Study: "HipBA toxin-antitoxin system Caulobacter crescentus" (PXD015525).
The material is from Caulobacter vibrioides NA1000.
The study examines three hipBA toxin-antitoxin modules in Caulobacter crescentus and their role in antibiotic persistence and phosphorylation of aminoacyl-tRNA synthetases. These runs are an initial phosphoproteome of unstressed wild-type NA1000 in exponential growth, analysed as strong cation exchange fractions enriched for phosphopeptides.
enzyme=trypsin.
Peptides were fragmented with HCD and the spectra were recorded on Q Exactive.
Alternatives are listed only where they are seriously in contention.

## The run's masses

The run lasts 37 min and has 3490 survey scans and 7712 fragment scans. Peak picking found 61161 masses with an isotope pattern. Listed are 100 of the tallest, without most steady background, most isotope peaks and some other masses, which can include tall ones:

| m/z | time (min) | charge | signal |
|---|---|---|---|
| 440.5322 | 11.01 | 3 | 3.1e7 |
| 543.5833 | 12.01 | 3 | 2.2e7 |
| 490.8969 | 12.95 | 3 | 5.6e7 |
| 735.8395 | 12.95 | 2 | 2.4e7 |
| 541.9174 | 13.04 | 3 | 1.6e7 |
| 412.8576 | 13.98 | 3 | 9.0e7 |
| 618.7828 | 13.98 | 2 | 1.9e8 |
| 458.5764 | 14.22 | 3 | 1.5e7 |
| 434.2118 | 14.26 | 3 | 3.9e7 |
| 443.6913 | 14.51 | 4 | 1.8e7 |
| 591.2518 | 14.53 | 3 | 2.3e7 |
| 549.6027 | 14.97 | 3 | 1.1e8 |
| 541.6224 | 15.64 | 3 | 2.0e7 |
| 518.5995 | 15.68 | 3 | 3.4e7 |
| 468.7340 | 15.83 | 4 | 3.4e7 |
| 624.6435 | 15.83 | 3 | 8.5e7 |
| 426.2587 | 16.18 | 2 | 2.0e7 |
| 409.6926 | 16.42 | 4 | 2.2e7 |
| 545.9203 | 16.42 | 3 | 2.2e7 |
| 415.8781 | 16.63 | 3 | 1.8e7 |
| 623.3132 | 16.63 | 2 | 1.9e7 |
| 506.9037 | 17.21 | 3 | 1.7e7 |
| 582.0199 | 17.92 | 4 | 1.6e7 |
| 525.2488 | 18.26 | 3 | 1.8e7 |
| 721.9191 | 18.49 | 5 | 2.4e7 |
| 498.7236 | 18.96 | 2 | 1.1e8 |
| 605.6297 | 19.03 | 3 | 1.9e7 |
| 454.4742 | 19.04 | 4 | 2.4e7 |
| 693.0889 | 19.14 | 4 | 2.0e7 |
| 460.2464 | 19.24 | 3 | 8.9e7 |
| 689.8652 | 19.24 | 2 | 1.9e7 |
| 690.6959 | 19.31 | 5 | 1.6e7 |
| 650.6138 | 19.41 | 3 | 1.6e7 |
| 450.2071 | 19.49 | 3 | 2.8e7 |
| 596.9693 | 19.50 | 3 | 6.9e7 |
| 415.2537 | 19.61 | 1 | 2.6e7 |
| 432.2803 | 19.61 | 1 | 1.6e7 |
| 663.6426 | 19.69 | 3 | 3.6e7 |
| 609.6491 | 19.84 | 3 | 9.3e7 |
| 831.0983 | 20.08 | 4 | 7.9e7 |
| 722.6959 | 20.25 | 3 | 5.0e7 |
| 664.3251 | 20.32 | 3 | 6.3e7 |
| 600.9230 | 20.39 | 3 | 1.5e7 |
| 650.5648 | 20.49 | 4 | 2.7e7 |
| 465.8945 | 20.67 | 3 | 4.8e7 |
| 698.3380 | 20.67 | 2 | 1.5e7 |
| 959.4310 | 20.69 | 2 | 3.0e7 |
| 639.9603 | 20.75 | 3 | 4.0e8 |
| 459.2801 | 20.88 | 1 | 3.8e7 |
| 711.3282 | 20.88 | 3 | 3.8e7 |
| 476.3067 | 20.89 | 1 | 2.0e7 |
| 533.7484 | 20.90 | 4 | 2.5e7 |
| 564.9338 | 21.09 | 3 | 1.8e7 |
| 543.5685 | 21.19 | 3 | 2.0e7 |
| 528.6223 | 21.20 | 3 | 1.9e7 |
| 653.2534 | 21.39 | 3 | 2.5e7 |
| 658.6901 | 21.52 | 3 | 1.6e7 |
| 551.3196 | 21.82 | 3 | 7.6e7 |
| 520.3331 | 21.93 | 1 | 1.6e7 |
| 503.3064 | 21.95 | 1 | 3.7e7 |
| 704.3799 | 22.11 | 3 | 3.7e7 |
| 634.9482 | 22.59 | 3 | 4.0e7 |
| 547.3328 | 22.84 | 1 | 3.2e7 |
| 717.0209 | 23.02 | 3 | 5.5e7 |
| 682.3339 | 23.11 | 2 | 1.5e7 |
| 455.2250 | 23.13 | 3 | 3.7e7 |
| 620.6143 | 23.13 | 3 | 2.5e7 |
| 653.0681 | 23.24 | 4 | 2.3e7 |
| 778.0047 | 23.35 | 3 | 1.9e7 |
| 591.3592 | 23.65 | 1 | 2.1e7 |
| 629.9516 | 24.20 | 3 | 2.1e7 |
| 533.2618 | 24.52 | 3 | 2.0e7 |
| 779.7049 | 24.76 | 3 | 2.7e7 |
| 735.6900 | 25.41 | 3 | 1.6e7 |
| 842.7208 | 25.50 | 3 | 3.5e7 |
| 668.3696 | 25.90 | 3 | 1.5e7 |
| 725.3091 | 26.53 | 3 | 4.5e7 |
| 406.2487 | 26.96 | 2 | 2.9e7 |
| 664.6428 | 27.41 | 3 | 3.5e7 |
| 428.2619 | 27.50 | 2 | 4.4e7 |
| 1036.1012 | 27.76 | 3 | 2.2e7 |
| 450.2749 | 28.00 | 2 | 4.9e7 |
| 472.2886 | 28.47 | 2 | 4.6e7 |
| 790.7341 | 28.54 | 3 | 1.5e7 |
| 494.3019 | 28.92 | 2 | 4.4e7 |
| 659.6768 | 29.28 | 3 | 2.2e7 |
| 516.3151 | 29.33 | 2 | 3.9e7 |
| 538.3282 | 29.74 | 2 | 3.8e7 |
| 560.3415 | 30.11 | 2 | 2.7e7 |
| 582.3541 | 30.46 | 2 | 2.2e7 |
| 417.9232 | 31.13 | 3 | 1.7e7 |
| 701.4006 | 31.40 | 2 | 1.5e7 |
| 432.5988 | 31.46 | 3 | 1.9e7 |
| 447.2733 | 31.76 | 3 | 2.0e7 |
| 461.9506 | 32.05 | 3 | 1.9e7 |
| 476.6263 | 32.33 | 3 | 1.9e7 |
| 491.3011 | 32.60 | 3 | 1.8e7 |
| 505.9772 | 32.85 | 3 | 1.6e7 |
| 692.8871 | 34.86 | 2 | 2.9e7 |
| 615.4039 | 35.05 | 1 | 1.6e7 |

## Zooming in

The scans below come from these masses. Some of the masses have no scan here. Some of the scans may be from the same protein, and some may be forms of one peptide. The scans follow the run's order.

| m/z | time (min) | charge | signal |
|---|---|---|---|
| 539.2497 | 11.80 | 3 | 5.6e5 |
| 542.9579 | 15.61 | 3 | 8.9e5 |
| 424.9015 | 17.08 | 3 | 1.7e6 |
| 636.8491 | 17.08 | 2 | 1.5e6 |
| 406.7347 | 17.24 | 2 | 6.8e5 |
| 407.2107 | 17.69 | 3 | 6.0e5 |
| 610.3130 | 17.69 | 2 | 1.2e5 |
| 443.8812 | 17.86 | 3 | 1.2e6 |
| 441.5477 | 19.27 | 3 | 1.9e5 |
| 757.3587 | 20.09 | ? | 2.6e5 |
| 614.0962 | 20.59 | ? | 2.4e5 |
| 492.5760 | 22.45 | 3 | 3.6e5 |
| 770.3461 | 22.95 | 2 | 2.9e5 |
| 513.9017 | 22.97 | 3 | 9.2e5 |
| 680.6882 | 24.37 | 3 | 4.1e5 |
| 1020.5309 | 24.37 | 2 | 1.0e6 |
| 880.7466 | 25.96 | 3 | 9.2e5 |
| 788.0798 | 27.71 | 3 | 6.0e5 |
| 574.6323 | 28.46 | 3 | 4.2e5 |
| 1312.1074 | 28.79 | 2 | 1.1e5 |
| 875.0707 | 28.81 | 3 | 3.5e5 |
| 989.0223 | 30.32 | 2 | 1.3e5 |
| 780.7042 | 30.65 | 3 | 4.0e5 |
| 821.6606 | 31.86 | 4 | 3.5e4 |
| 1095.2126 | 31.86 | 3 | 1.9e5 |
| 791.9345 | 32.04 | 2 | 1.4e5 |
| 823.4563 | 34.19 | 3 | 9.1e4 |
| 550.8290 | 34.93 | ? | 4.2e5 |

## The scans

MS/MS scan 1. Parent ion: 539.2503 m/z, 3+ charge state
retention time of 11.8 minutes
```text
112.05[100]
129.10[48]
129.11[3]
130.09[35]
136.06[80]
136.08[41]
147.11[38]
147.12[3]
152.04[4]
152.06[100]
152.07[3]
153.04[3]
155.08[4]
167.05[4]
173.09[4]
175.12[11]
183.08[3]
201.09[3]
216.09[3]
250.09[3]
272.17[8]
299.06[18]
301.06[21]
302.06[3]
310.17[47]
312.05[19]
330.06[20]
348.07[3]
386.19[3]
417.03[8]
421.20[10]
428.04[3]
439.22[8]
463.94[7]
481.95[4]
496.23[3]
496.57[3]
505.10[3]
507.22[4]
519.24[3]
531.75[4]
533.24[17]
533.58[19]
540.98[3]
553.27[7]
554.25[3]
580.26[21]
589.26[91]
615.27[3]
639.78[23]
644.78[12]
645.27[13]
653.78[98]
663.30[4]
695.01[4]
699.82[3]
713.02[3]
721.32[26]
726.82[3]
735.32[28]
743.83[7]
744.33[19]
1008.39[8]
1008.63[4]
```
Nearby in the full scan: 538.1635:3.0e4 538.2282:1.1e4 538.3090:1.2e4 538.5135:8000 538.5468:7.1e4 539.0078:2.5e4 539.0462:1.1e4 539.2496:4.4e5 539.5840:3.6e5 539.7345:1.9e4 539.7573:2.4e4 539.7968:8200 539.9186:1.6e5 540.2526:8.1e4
Explained peaks: 147.11 y1 +K, 310.17 y2 +Y, 439.22 y3 +E, 554.25 y4 +D, 496.23 y11 3+, 201.09 b2 +EA, 615.27 b5 +ERE, 386.19 b6 2+ +R, 531.75 b8 2+ +QY, 589.26 b9 2+ +D, 653.78 b10 2+ +E, 735.32 b11 2+ +Y, 129.10 y1-H2O, 130.09 y1-NH3, 421.20 y3-H2O, 699.82 y10-NH3 2+, 183.08 b2-H2O, 580.26 b9-H2O 2+, 644.78 b10-H2O 2+, 645.27 b10-NH3 2+, 173.09 a2, 533.24 parent-H2O 3+, 533.58 parent-NH3 3+, 136.08 imm. Y, 496.57 y11 3+ 13C
Peptide: EAERERQYDEYK, confident

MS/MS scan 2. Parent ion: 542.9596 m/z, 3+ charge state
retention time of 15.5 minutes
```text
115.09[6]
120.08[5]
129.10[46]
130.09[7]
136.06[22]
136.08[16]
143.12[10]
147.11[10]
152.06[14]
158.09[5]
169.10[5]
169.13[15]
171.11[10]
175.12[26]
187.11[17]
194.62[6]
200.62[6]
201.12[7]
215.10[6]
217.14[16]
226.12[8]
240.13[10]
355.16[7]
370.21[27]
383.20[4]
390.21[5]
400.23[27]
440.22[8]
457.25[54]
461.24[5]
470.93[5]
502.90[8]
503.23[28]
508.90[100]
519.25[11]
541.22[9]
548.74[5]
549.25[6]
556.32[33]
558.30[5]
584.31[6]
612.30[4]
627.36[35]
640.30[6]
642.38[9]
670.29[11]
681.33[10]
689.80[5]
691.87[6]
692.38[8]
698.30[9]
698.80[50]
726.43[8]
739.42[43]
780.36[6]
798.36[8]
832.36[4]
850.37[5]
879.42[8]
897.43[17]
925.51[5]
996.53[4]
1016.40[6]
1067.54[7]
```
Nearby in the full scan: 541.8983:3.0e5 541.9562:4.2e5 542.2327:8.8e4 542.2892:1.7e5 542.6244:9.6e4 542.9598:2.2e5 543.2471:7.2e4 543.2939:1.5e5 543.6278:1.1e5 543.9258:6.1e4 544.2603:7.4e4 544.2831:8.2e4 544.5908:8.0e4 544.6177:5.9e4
Explained peaks: 147.11 y1 +K, 642.38 y6, 739.42 y7 +P, 370.21 y7 2+, 925.51 y9 +SV, 627.36 y13 2+, 691.87 y14 2+ +E, 129.10 y1-H2O, 130.09 y1-NH3, 400.23 y4-NH3, 200.62 y4-NH3 2+, 217.14 a2
Peptide: IMEGTVASVPPQGGRK, fairly confident
Probable second peptide in the scan: EKPQEGEVVAVGPGAR, 3+, precursor 541.62. Ions: 175.12 y1, 457.25 y5, 556.32 y6, 612.30 b5, 726.43 y8, 798.36 b7, 897.43 b8, 1067.54 b10

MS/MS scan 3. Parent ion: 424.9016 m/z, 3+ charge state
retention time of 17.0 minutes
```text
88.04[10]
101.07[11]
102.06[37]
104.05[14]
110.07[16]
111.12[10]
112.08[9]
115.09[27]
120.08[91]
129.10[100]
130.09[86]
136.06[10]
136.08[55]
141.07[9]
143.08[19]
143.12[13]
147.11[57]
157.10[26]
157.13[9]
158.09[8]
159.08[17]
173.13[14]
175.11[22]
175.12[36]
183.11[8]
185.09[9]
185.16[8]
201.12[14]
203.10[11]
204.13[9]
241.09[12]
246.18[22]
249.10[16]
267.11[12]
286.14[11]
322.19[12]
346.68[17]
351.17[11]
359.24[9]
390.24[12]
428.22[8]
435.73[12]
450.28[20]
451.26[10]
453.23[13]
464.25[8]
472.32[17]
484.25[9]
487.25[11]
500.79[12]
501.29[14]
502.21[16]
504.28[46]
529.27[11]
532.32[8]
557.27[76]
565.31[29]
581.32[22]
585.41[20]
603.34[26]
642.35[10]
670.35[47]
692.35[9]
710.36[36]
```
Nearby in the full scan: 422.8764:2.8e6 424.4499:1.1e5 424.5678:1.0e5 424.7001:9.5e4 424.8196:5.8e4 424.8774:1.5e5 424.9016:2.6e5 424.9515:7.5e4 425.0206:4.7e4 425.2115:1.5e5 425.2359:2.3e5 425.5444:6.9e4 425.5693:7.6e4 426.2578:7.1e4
Explained peaks: 147.11 y1 +K, 246.18 y2 +V, 390.24 y4 +GS, 504.28 y5 +N, 603.34 y6 +V, 428.22 b4, 557.27 b5 +E, 670.35 b6 +I, 129.10 y1-H2O, 130.09 y1-NH3, 487.25 y5-NH3, 88.04 a1, 529.27 a5, 642.35 a6, 286.14 VGE internal, 102.06 imm. E
Peptide: DRVGEIVNGSVK, confident

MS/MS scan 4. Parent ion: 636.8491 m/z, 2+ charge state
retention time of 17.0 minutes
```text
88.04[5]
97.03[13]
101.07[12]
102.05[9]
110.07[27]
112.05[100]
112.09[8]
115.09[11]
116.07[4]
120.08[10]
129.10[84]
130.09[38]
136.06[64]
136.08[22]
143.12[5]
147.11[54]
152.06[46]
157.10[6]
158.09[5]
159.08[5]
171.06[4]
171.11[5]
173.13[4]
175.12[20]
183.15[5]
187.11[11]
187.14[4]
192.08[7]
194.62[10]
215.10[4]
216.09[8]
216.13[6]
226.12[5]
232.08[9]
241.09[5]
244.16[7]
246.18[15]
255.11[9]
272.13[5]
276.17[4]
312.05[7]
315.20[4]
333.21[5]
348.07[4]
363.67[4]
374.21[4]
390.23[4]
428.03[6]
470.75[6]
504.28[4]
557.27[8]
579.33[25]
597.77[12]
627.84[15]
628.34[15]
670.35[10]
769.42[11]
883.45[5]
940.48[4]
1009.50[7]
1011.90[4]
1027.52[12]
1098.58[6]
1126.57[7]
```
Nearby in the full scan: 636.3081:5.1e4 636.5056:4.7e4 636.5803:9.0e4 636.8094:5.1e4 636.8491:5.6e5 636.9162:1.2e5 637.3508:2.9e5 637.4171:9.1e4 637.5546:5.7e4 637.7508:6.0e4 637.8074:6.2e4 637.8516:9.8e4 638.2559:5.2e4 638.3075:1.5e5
Same neutral mass as scan 3, at another charge and at about the same time. Recurring here: that scan's b5, b6, y1, y2, y4 and y5.
Explained peaks: 147.11 y1 +K, 246.18 y2 +V, 333.21 y3 +S, 390.23 y4 +G, 504.28 y5 +N, 579.33 y11 2+, 272.13 b2 +DR, 557.27 b5 +VGE, 670.35 b6 +I, 769.42 b7 +V, 883.45 b8 +N, 940.48 b9 +G, 470.75 b9 2+, 1027.52 b10 +S, 1126.57 b11 +V, 129.10 y1-H2O, 130.09 y1-NH3, 315.20 y3-H2O, 255.11 b2-NH3, 1009.50 b10-H2O, 88.04 a1, 1098.58 a11, 627.84 parent-H2O 2+, 628.34 parent-NH3 2+, 102.05 imm. E, 112.09 imm. R-NH3
Peptide: DRVGEIVNGSVK, confident

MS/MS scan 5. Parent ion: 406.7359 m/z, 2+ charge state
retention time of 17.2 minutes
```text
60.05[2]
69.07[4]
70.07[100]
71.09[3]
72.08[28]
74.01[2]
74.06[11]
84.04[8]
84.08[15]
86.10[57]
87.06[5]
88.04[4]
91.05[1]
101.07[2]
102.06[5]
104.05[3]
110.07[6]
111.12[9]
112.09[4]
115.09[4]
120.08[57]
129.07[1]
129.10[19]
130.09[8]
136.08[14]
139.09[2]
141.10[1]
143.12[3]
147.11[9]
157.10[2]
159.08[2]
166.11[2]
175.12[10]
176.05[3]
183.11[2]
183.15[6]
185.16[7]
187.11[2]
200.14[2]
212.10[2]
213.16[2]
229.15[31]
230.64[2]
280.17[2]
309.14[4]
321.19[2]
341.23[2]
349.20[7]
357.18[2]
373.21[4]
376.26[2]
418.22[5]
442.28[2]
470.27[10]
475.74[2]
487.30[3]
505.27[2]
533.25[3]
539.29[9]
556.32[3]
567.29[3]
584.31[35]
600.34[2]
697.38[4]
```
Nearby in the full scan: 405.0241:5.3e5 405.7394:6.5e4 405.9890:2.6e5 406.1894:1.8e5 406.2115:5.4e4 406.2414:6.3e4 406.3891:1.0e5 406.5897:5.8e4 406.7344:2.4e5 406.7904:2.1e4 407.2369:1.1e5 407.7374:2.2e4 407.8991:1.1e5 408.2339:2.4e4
Explained peaks: 229.15 y2 +PI, 341.23 b3 +RLA, 470.27 b4 +E, 584.31 b5 +N, 567.29 b5-NH3, 442.28 a4, 556.32 a5, 212.10 NP internal, 70.07 imm. P, 84.04 imm. E-H2O, 86.10 imm. L/I, 87.06 imm. N, 102.06 imm. E, 112.09 imm. R-NH3
Peptide: RLAENPI, leaning

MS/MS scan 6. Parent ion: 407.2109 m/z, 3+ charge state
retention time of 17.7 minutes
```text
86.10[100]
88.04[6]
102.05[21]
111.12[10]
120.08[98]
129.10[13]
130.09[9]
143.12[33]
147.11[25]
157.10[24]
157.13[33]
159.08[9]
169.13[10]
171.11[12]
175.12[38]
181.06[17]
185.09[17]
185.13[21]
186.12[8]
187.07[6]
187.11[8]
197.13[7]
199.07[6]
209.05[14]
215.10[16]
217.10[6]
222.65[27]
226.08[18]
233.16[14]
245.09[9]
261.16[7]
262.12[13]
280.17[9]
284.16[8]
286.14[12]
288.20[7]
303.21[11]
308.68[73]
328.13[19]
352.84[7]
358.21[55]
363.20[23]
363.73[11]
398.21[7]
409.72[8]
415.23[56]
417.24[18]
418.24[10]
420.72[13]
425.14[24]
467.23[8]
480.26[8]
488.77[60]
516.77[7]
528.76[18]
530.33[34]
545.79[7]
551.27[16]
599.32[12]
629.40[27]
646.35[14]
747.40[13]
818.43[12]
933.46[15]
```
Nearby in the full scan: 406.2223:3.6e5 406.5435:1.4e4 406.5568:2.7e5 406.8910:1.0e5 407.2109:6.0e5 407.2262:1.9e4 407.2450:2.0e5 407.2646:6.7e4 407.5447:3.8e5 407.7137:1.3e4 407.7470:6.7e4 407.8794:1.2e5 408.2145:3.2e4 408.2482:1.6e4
Explained peaks: 175.12 y1 +R, 288.20 y2 +I, 222.65 y3 2+ +R, 280.17 y4 2+ +D, 308.68 y5 2+ +G, 358.21 y6 2+ +V, 415.23 y7 2+ +N, 488.77 y8 2+ +F, 545.79 y9 2+ +N, 599.32 y5-NH3, 480.26 y8-NH3 2+, 226.08 b2-H2O, 102.05 a1, 129.10 VG-CO internal, 157.10 VG internal, 262.12 NF internal, 86.10 imm. L/I, 88.04 imm. D, 120.08 imm. F
Peptide: ENFNVGDRIR, confident
Probable second peptide in the scan: LAVDATDLDRK, 3+, precursor 406.22. Ions: 147.11 y1, 185.13 b2, 303.21 y2, 646.35 y5, 747.40 y6, 818.43 y7, 933.46 y8

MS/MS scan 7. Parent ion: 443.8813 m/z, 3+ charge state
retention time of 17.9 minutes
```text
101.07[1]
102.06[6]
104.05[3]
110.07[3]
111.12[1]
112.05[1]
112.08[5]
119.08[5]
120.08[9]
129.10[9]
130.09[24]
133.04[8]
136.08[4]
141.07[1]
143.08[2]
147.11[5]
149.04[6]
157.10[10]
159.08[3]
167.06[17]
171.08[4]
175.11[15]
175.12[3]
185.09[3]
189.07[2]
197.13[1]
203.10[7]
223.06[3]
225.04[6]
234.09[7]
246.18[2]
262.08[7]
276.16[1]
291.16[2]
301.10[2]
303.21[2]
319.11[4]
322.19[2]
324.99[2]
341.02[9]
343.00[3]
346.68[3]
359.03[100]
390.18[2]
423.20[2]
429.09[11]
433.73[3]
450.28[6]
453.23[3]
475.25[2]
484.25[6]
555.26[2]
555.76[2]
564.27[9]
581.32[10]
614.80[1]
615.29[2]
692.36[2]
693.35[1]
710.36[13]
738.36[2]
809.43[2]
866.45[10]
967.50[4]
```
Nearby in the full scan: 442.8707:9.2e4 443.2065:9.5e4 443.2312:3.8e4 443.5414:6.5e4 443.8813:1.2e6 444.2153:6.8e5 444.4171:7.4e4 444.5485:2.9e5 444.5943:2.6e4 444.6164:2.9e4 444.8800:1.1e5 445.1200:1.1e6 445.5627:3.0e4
Explained peaks: no assignments
Peptide: none found

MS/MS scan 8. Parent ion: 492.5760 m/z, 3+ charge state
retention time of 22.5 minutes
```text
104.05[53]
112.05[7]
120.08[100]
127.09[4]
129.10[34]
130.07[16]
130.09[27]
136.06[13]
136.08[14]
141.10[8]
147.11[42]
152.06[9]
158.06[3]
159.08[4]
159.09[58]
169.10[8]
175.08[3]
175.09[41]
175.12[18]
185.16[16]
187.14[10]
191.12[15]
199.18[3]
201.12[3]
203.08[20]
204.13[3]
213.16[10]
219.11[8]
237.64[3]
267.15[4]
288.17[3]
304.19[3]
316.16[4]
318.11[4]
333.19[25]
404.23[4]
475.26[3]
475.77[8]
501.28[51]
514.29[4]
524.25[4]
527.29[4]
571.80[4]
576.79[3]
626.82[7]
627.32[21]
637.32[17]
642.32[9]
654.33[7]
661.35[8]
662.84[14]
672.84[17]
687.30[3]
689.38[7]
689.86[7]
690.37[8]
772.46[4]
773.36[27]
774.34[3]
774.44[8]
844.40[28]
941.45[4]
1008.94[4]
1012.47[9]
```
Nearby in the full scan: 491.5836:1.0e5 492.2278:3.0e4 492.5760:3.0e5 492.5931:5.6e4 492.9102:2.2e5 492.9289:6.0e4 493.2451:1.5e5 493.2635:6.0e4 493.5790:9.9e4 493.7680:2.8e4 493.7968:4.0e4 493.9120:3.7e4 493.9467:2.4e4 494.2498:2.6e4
Explained peaks: 147.11 y1 +K, 333.19 y2 +W, 404.23 y3 +A, 501.28 y4 +P, 514.29 y9 2+, 571.80 y10 2+ +D, 637.32 y11 2+ +M, 672.84 y12 2+ +A, 203.08 b2 +MA, 129.10 y1-H2O, 130.09 y1-NH3, 316.16 y2-NH3, 175.09 a2, 141.10 PA-CO internal, 169.10 PA internal, 318.11 AMD internal, 104.05 imm. M, 159.09 imm. W
Peptide: MAMDAIRADPAWK, confident

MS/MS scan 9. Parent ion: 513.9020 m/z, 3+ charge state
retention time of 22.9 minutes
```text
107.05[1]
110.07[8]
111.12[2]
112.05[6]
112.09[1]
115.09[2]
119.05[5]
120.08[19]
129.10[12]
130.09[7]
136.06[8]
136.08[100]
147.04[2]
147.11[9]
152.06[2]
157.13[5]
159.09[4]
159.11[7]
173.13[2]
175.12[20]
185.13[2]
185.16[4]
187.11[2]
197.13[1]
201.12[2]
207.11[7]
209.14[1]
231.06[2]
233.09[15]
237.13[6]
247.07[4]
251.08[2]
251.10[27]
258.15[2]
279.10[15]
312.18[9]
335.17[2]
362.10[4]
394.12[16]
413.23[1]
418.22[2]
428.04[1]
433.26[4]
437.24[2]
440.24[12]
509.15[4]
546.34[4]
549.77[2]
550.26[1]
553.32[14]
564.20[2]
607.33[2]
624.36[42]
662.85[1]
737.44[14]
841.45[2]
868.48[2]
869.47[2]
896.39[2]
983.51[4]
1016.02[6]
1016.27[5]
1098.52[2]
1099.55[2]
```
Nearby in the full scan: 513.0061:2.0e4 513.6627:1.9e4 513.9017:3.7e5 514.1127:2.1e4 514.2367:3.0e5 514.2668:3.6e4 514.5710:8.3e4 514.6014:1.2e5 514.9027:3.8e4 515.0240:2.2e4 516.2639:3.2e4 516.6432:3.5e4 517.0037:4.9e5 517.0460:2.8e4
Explained peaks: 175.12 y1 +R, 312.18 y2 +H, 440.24 y3 +Q, 553.32 y4 +L, 624.36 y5 +A, 737.44 y6 +I, 868.48 y7 +M, 983.51 y8 +D, 549.77 y9 2+ +D, 279.10 b2 +YD, 607.33 y5-NH3, 251.10 a2, 157.13 IA-CO internal, 185.13 IA internal, 231.06 DD internal, 247.07 DM internal, 362.10 DDM internal, 394.12 DYD internal, 509.15 DYDD internal, 110.07 imm. H, 112.09 imm. R-NH3, 136.08 imm. Y
Peptide: YDYDDMIALQHR, confident
Probable second peptide in the scan: HVPVLVSEDMVGMK, 3+, precursor 514.27. Ions: 147.11 y1, 237.13 b2, 335.17 y3, 433.26 b4, 546.34 b5, 896.39 y8

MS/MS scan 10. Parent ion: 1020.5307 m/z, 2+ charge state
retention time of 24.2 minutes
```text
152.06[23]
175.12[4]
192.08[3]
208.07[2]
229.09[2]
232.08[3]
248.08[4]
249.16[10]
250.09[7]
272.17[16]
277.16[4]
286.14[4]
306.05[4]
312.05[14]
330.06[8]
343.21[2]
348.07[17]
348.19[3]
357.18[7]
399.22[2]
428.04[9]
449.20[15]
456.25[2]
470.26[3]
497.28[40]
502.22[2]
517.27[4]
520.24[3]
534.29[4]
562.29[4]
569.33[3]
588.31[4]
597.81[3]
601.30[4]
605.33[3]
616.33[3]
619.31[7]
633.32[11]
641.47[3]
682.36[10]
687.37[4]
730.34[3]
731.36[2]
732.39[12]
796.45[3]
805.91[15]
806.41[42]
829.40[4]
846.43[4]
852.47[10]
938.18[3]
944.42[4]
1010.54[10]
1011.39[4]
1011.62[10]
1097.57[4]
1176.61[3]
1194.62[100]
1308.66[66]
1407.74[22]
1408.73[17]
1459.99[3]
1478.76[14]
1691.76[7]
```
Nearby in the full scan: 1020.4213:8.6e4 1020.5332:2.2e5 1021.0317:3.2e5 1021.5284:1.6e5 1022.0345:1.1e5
Explained peaks: 175.12 y1 +R, 272.17 y2 +P, 343.21 y3 +A, 497.28 y5 +PG, 682.36 y7 +GQ, 852.47 y9 +GL, 1010.54 y11 +GT, 1097.57 y12 +S, 1194.62 y13 +P, 597.81 y13 2+, 1308.66 y14 +N, 1407.74 y15 +V, 1478.76 y16 +A, 277.16 b2 +YL, 449.20 b4 +GD, 562.29 b5 +L, 633.32 b6 +A, 732.39 b7 +V, 846.43 b8 +N, 1176.61 y13-H2O, 829.40 b8-NH3, 249.16 a2, 534.29 a5, 605.33 a6, 286.14 LGD internal, 357.18 GDLA internal, 399.22 LGDL internal
Peptide: YLGDLAVNPSGTGLGQPGAPR, confident

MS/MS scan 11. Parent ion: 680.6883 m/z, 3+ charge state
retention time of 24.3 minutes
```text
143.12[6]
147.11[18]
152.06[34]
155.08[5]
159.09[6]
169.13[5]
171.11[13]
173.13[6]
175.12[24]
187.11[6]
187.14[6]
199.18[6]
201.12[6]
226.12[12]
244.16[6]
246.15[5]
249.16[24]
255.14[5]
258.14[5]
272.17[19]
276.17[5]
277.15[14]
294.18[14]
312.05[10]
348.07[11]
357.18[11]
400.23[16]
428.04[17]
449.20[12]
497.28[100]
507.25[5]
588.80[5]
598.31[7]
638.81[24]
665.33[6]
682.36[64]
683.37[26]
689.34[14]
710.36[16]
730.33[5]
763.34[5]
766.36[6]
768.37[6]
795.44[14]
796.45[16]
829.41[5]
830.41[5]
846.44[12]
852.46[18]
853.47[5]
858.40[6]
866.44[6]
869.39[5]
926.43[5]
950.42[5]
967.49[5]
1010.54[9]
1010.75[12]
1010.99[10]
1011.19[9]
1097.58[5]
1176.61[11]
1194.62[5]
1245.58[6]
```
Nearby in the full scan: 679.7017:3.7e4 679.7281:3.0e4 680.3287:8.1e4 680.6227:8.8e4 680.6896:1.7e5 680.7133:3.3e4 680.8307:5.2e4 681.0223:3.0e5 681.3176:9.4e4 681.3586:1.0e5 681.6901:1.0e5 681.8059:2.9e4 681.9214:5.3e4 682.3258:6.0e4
The same neutral mass as scan 10, at another charge and at about the same time. Recurring here: that scan's y1, y2, y5, y7, y9, y11, y12 and y13.
Explained peaks: 175.12 y1 +R, 272.17 y2 +P, 400.23 y4 +GA, 497.28 y5 +P, 682.36 y7 +GQ, 795.44 y8 +L, 852.46 y9 +G, 1010.54 y11 +GT, 1097.58 y12 +S, 1194.62 y13 +P, 277.15 b2 +YL, 449.20 b4 +GD, 846.44 b8, 255.14 y2-NH3, 665.33 y7-NH3, 1176.61 y13-H2O, 588.80 y13-H2O 2+, 829.41 b8-NH3, 249.16 a2, 143.12 LG-CO internal, 155.08 PG internal, 171.11 LG internal, 226.12 QP internal, 357.18 GDLA internal
Peptide: YLGDLAVNPSGTGLGQPGAPR, confident

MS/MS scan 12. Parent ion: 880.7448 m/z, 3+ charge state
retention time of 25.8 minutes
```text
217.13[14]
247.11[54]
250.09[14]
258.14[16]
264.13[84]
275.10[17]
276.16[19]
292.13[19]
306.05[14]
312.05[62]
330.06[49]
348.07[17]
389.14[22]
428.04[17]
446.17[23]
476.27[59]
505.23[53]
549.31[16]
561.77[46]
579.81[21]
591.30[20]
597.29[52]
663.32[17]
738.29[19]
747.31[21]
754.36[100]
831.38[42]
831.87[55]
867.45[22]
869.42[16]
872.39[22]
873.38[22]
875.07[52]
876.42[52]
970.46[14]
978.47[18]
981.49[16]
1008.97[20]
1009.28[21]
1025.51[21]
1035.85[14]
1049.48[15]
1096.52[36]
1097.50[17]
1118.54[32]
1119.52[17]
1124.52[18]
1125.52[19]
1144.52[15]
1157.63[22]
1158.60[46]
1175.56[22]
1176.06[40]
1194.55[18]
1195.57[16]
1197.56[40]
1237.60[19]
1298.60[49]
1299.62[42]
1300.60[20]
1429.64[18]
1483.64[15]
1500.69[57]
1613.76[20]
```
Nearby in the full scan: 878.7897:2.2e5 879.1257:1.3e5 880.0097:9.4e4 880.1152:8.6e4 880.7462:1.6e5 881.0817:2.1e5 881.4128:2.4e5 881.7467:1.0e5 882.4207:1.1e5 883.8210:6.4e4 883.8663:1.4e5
Explained peaks: 276.16 y2 +EK, 476.27 y4 +TV, 591.30 y5 +D, 754.36 y6 +Y, 867.45 y7 +I, 981.49 y8 +N, 1096.52 y9 +D, 1197.56 y10 +T, 1298.60 y11 +T, 1429.64 y12 +M, 1500.69 y13 +A, 1613.76 y14 +L, 292.13 b2 +QY, 258.14 y2-H2O, 1483.64 y13-NH3, 275.10 b2-NH3, 389.14 b3-NH3, 446.17 b4-NH3, 872.39 b8-H2O, 873.38 b8-NH3, 505.23 b9-H2O 2+, 561.77 b10-H2O 2+, 1194.55 b11-NH3, 597.29 b11-H2O 2+, 1124.52 b20-H2O 2+, 264.13 a2, 875.07 parent-NH3 3+
Peptide: QYNGEGIQHLAMTTDNIYDTVEK, confident

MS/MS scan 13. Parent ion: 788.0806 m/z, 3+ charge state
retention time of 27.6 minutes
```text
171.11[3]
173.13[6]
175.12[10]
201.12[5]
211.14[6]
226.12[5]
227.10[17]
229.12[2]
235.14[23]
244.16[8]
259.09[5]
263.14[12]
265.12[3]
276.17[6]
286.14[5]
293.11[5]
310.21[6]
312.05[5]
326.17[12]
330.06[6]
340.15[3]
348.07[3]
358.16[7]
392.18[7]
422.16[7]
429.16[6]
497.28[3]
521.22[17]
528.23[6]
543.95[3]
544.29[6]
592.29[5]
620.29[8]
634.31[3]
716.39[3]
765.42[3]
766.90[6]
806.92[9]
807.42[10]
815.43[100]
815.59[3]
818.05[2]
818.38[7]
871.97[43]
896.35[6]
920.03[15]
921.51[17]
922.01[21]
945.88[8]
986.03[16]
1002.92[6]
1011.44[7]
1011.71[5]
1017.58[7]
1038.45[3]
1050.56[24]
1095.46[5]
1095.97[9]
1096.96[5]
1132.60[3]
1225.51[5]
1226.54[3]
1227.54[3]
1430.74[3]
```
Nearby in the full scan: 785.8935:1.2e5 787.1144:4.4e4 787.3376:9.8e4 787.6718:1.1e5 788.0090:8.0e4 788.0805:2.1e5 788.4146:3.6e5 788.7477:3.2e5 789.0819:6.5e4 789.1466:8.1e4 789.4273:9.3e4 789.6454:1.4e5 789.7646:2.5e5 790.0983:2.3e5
Explained peaks: 175.12 y1 +R, 766.90 y13 2+, 815.43 y14 2+ +P, 871.97 y15 2+ +L, 921.51 y16 2+ +V, 986.03 y17 2+ +E, 1050.56 y18 2+ +E, 263.14 b2 +VY, 392.18 b3 +E, 521.22 b4 +E, 620.29 b5 +V, 806.92 y14-NH3 2+, 235.14 a2, 592.29 a5, 171.11 IG internal, 201.12 EV-CO internal, 211.14 LP internal, 229.12 EV internal, 259.09 EE internal, 265.12 YE-CO internal, 293.11 YE internal, 310.21 VLP internal, 340.15 EEV-H2O internal, 358.16 EEV internal, 422.16 YEE internal, 807.42 y14-NH3 2+ 13C, 922.01 y16 2+ 13C
Peptide: VYEEVLPPFEIGRVQTQMAR, fairly confident

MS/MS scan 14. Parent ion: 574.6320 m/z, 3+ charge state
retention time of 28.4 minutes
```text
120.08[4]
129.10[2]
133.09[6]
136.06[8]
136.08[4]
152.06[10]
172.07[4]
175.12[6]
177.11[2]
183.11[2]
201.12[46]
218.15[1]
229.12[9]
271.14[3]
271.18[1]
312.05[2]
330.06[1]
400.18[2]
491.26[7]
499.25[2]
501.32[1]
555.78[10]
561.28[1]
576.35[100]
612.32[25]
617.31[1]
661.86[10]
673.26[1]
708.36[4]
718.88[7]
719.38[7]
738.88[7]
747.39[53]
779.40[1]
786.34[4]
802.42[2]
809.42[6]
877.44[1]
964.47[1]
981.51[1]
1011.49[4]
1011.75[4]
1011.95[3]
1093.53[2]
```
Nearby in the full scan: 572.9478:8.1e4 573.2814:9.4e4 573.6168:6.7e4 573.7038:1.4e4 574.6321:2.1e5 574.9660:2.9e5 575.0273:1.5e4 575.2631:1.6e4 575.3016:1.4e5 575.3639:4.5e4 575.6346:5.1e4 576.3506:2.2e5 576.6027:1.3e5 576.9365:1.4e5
Explained peaks: 175.12 y1 +R, 501.32 y4 +VAR, 981.51 y8, 491.26 y8 2+, 555.78 y9 2+ +E, 612.32 y10 2+ +I, 661.86 y11 2+ +V, 718.88 y12 2+ +N, 747.39 y13 2+ +G, 229.12 b2 +DL, 400.18 b4 +GN, 499.25 b5 +V, 877.44 y7-NH3, 964.47 y8-NH3, 1093.53 y9-NH3, 738.88 y13-NH3 2+, 201.12 a2, 172.07 GN internal, 271.14 GNV internal, 136.08 imm. Y, 719.38 y12 2+ 13C
Peptide: DLGNVIESYTEVARR, confident

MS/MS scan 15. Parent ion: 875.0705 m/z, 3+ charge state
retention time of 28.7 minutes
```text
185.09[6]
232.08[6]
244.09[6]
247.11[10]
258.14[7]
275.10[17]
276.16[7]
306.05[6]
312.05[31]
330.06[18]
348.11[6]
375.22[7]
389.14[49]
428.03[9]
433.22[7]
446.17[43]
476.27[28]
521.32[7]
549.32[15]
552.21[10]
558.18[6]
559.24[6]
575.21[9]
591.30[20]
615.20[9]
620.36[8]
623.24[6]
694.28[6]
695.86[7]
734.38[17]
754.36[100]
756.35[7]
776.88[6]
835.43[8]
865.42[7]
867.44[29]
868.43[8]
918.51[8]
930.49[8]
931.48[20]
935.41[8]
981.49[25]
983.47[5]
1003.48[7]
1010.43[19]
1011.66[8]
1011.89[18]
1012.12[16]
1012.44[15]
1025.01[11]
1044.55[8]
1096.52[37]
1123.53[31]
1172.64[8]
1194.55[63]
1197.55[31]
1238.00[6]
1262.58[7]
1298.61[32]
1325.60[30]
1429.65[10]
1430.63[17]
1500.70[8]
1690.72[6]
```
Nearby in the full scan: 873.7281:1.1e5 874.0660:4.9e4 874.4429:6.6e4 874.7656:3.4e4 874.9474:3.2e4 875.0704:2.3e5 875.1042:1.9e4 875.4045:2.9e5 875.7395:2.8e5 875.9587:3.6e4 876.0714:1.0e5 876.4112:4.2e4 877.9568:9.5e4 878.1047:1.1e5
Compared with scan 12, the neutral mass is about 17.02 Da lighter. Recurring here: scan 12's y6, y7, y8, y9, y10, y11, y12 and y13. Shifted by that mass: that scan's b2 to 275.10.
Explained peaks: 276.16 y2 +EK, 375.22 y3 +V, 476.27 y4 +T, 591.30 y5 +D, 754.36 y6 +Y, 867.44 y7 +I, 981.49 y8 +N, 1096.52 y9 +D, 1197.55 y10 +T, 1298.61 y11 +T, 1429.65 y12 +M, 1500.70 y13 +A, 1025.01 y18 2+, 275.10 b2 +(-17.03)-QY, 389.14 b3 +N, 446.17 b4 +G, 575.21 b5 +E, 1010.43 b9, 1123.53 b10 +L, 1194.55 b11 +A, 1325.60 b12 +M, 935.41 b17 2+, 258.14 y2-H2O, 558.18 b5-NH3, 615.20 b6-NH3, 247.11 a2, 244.09 GEG internal
Peptide: (-17.03)-QYNGEGIQHLAMTTDNIYDTVEK, confident

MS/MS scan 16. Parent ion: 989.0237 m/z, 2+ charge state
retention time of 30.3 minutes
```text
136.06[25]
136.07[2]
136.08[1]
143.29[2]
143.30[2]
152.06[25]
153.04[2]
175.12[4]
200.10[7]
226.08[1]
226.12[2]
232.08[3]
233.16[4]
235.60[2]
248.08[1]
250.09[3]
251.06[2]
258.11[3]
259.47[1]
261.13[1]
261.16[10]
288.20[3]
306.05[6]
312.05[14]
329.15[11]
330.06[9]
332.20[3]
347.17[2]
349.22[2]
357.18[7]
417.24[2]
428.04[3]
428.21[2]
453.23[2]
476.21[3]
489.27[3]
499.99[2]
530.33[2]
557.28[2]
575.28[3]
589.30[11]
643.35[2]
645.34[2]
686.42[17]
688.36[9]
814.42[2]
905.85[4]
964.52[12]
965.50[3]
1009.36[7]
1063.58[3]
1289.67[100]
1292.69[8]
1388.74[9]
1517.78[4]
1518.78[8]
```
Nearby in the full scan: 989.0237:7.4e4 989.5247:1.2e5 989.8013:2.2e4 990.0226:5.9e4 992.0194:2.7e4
Explained peaks: 175.12 y1 +R, 288.20 y2 +I, 417.24 y3 +E, 530.33 y4 +I, 686.42 y6 +GV, 964.52 y8 +YD, 1063.58 y9 +V, 1289.67 y11 +PE, 645.34 y11 2+, 1388.74 y12 +V, 1517.78 y13 +E, 261.16 b2 +LF, 332.20 b3 +A, 589.30 b5 +QE, 688.36 b6 +V, 814.42 y14-H2O 2+, 233.16 a2, 200.10 AQ internal, 258.11 QE internal, 329.15 AQE internal, 347.17 FAQ internal, 357.18 QEV internal, 476.21 FAQE internal, 136.08 imm. Y
Peptide: LFAQEVPEVYDGVIEIR, confident

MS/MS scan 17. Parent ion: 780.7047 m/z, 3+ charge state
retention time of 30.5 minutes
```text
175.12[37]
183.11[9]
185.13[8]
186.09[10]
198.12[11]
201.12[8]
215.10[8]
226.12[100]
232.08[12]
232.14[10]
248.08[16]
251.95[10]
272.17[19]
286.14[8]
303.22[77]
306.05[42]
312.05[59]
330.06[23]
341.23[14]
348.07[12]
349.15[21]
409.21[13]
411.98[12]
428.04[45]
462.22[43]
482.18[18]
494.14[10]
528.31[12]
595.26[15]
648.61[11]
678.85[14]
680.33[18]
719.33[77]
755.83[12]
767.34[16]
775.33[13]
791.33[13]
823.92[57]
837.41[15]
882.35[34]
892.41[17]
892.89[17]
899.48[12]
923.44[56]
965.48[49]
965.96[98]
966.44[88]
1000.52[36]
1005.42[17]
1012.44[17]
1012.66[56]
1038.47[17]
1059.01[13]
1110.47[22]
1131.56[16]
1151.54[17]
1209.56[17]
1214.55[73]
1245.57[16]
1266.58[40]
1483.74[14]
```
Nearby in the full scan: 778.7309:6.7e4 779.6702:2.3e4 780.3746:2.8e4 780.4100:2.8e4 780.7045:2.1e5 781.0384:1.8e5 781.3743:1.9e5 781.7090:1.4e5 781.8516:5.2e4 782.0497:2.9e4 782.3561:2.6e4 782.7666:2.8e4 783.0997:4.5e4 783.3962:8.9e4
Explained peaks: 409.21 y3 +FDK, 767.34 y6 +GWD, 882.35 y7 +D, 1110.47 y9 +DL, 1209.56 y10 +V, 341.23 b3 +RLA, 899.48 b8, 1000.52 b9 +T, 1131.56 b10 +M, 966.44 b17 2+
Peptide: RLAPQFGETMVDLDGWDFDK, fairly confident

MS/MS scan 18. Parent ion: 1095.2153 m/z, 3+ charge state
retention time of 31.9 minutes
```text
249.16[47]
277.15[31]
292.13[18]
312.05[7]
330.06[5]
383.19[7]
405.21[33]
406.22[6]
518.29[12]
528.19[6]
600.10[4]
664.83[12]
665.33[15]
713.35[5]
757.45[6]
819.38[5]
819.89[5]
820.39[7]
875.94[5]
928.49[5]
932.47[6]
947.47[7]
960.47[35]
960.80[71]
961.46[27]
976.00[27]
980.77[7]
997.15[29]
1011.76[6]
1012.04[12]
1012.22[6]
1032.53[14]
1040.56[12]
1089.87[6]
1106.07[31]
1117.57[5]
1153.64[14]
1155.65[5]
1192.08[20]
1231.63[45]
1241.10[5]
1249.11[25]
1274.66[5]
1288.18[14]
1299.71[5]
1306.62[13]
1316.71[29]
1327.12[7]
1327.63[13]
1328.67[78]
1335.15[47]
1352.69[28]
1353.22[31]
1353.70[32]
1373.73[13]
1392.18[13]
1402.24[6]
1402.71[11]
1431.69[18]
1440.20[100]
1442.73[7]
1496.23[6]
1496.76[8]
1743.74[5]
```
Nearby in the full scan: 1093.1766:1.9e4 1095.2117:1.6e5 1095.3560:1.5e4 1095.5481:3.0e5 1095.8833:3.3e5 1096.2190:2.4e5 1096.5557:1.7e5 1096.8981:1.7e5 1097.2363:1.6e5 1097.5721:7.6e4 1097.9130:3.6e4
Explained peaks: 819.38 y13 2+, 875.94 y14 2+ +I, 932.47 y15 2+ +L, 976.00 y16 2+ +S, 1032.53 y17 2+ +I, 1106.07 y18 2+ +F, 1192.08 y20 2+ +GD, 1249.11 y21 2+ +N, 1306.62 y22 2+ +D, 1335.15 y23 2+ +G, 1440.20 y25 2+ +PI, 960.47 y25 3+, 277.15 b2 +IY, 405.21 b3 +Q, 1431.69 y25-NH3 2+, 249.16 a2, 383.19 PIGD internal, 819.89 y13 2+ 13C, 820.39 y13 2+ 13C2, 960.80 y25 3+ 13C
Peptide: IYQPIGDNGDFISLIANYNQNRNNFINR, fairly confident

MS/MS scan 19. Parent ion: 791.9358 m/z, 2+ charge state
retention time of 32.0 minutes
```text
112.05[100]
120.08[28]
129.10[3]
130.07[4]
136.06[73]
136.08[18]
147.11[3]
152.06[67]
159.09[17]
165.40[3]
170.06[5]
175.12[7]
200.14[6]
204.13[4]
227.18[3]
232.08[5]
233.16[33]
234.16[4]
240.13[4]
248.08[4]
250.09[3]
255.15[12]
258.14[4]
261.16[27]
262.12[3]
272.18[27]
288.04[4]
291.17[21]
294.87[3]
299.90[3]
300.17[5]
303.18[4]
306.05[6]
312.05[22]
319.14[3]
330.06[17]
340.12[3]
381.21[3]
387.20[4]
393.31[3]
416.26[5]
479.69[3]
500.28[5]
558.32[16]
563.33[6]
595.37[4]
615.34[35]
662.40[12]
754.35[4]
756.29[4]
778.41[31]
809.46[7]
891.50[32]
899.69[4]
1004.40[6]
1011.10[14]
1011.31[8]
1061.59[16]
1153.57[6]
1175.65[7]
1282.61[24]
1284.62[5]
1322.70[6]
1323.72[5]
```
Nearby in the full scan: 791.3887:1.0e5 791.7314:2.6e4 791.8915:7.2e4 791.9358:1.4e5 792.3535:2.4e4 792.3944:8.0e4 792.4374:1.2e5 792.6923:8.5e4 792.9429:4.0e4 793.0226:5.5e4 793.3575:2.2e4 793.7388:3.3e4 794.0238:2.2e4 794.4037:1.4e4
Explained peaks: 147.11 y1 +K, 204.13 y2 +G, 291.17 y3 +S, 558.32 y6 +PAV, 615.34 y7 +G, 778.41 y8 +Y, 891.50 y9 +L, 1061.59 y11 +GL, 1175.65 y12 +N, 1322.70 y13 +F, 261.16 b2 +FL, 129.10 y1-H2O, 233.16 a2, 240.13 AVS-H2O internal, 258.14 AVS internal, 319.14 FNG internal, 120.08 imm. F, 136.08 imm. Y
Peptide: FLFNGLLYGPAVSGK, confident
Probable second peptide in the scan: WLEDDNFVFLGAR, 2+, precursor 791.39. Ions: 175.12 y1, 300.17 b2, 303.18 y3, 416.26 y4, 563.33 y5, 662.40 y6, 809.46 y7, 1282.61 y11

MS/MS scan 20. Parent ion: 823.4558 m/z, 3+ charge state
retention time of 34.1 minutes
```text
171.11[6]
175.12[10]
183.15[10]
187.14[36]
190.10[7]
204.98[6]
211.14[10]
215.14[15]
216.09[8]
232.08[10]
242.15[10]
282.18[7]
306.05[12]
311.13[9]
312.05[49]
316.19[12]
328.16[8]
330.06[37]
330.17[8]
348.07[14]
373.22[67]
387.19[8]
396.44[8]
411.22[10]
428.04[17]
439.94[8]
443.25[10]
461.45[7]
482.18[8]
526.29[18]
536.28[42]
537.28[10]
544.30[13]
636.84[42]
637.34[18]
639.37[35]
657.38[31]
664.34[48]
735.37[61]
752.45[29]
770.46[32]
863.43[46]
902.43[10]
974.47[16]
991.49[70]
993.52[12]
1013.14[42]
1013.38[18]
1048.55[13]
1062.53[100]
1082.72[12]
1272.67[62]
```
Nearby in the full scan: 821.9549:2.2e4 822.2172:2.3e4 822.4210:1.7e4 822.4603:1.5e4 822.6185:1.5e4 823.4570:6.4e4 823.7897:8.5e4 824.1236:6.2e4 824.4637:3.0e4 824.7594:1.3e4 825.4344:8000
Explained peaks: 175.12 y1 +R, 373.22 y3 +PT, 536.28 y4 +Y, 664.34 y5 +Q, 735.37 y6 +A, 863.43 y7 +Q, 991.49 y8 +Q, 1062.53 y9 +A, 1272.67 y11 +PL, 636.84 y11 2+, 215.14 b2 +TL, 316.19 b3 +T, 544.30 b5 +DL, 657.38 b6 +L, 770.46 b7 +I, 974.47 y8-NH3, 526.29 b5-H2O, 639.37 b6-H2O, 752.45 b7-H2O, 187.14 a2, 183.15 PL-CO internal, 211.14 PL internal, 242.15 LAG internal, 282.18 PLA internal, 328.16 AQQ internal, 330.17 LTD internal, 443.25 LTDL internal
Peptide: TLTDLLILAGANPLAQQAQYPTR, confident

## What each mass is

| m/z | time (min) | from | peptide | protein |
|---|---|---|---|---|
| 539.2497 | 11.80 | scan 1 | EAERERQYDEYK | nusA |
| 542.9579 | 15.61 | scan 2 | IMEGTVASVPPQGGRK | clpX |
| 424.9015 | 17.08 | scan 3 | DRVGEIVNGSVK | nusA |
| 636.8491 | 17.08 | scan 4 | DRVGEIVNGSVK | nusA |
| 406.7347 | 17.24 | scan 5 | RLAENPI (uncertain) | Alpha/beta hydrolase family protein (A0A0H3C8L2), if the peptide is right |
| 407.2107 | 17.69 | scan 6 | ENFNVGDRIR | nusA |
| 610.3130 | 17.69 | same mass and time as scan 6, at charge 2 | ENFNVGDRIR | nusA |
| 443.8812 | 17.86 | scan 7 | no label | - |
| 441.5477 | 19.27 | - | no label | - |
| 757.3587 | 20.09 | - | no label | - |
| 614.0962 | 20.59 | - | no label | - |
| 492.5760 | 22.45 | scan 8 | MAMDAIRADPAWK | Homoserine O-acetyltransferase (A0A0H3CCS8) |
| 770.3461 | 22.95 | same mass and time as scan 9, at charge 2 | YDYDDMIALQHR | Homoserine O-acetyltransferase (A0A0H3CCS8) |
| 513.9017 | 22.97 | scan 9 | YDYDDMIALQHR | Homoserine O-acetyltransferase (A0A0H3CCS8) |
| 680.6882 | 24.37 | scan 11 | YLGDLAVNPSGTGLGQPGAPR | TonB-dependent receptor (A0A0H3C4Q2) |
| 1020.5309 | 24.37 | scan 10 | YLGDLAVNPSGTGLGQPGAPR | TonB-dependent receptor (A0A0H3C4Q2) |
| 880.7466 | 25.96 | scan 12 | QYNGEGIQHLAMTTDNIYDTVEK | 4-hydroxyphenylpyruvate dioxygenase (A0A0H3CB33) |
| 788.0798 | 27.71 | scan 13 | VYEEVLPPFEIGRVQTQMAR | nusA |
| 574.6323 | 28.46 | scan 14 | DLGNVIESYTEVARR | purC1 |
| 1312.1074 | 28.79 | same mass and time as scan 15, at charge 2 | (-17.03)-QYNGEGIQHLAMTTDNIYDTVEK | 4-hydroxyphenylpyruvate dioxygenase (A0A0H3CB33) |
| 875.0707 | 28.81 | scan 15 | (-17.03)-QYNGEGIQHLAMTTDNIYDTVEK | 4-hydroxyphenylpyruvate dioxygenase (A0A0H3CB33) |
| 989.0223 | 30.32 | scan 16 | LFAQEVPEVYDGVIEIR | nusA |
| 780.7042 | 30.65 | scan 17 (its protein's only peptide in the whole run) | RLAPQFGETMVDLDGWDFDK | Zn-dependent hydrolase, glyoxalase II family (A0A0H3C6Y7) (rests on one peptide) |
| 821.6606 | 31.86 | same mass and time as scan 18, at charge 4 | IYQPIGDNGDFISLIANYNQNRNNFINR | TonB-dependent receptor (A0A0H3C4Q2) |
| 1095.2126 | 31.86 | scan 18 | IYQPIGDNGDFISLIANYNQNRNNFINR | TonB-dependent receptor (A0A0H3C4Q2) |
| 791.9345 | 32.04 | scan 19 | FLFNGLLYGPAVSGK | M14 peptidase-family protein (A0A0H3C6B8) |
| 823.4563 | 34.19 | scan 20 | TLTDLLILAGANPLAQQAQYPTR | Homoserine O-acetyltransferase (A0A0H3CCS8) |
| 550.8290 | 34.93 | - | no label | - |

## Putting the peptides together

- Scans 1, 3, 4, 6, 13 and 16: 5 peptides of Transcription termination/antitermination protein NusA (nusA, A0A0H3C3M7). These scans cover residues 102-121, 130-153, 180-189 and 217-233 of its 548 residues.
- Scans 8, 9 and 20: 3 peptides of Homoserine O-acetyltransferase (CCNA_03309, A0A0H3CCS8). These scans cover residues 134-145, 203-215 and 229-251 of its 358 residues.
- Scans 10, 11 and 18: 2 peptides of TonB-dependent receptor (CCNA_00210, A0A0H3C4Q2). These scans cover residues 233-260 and 773-793 of its 803 residues.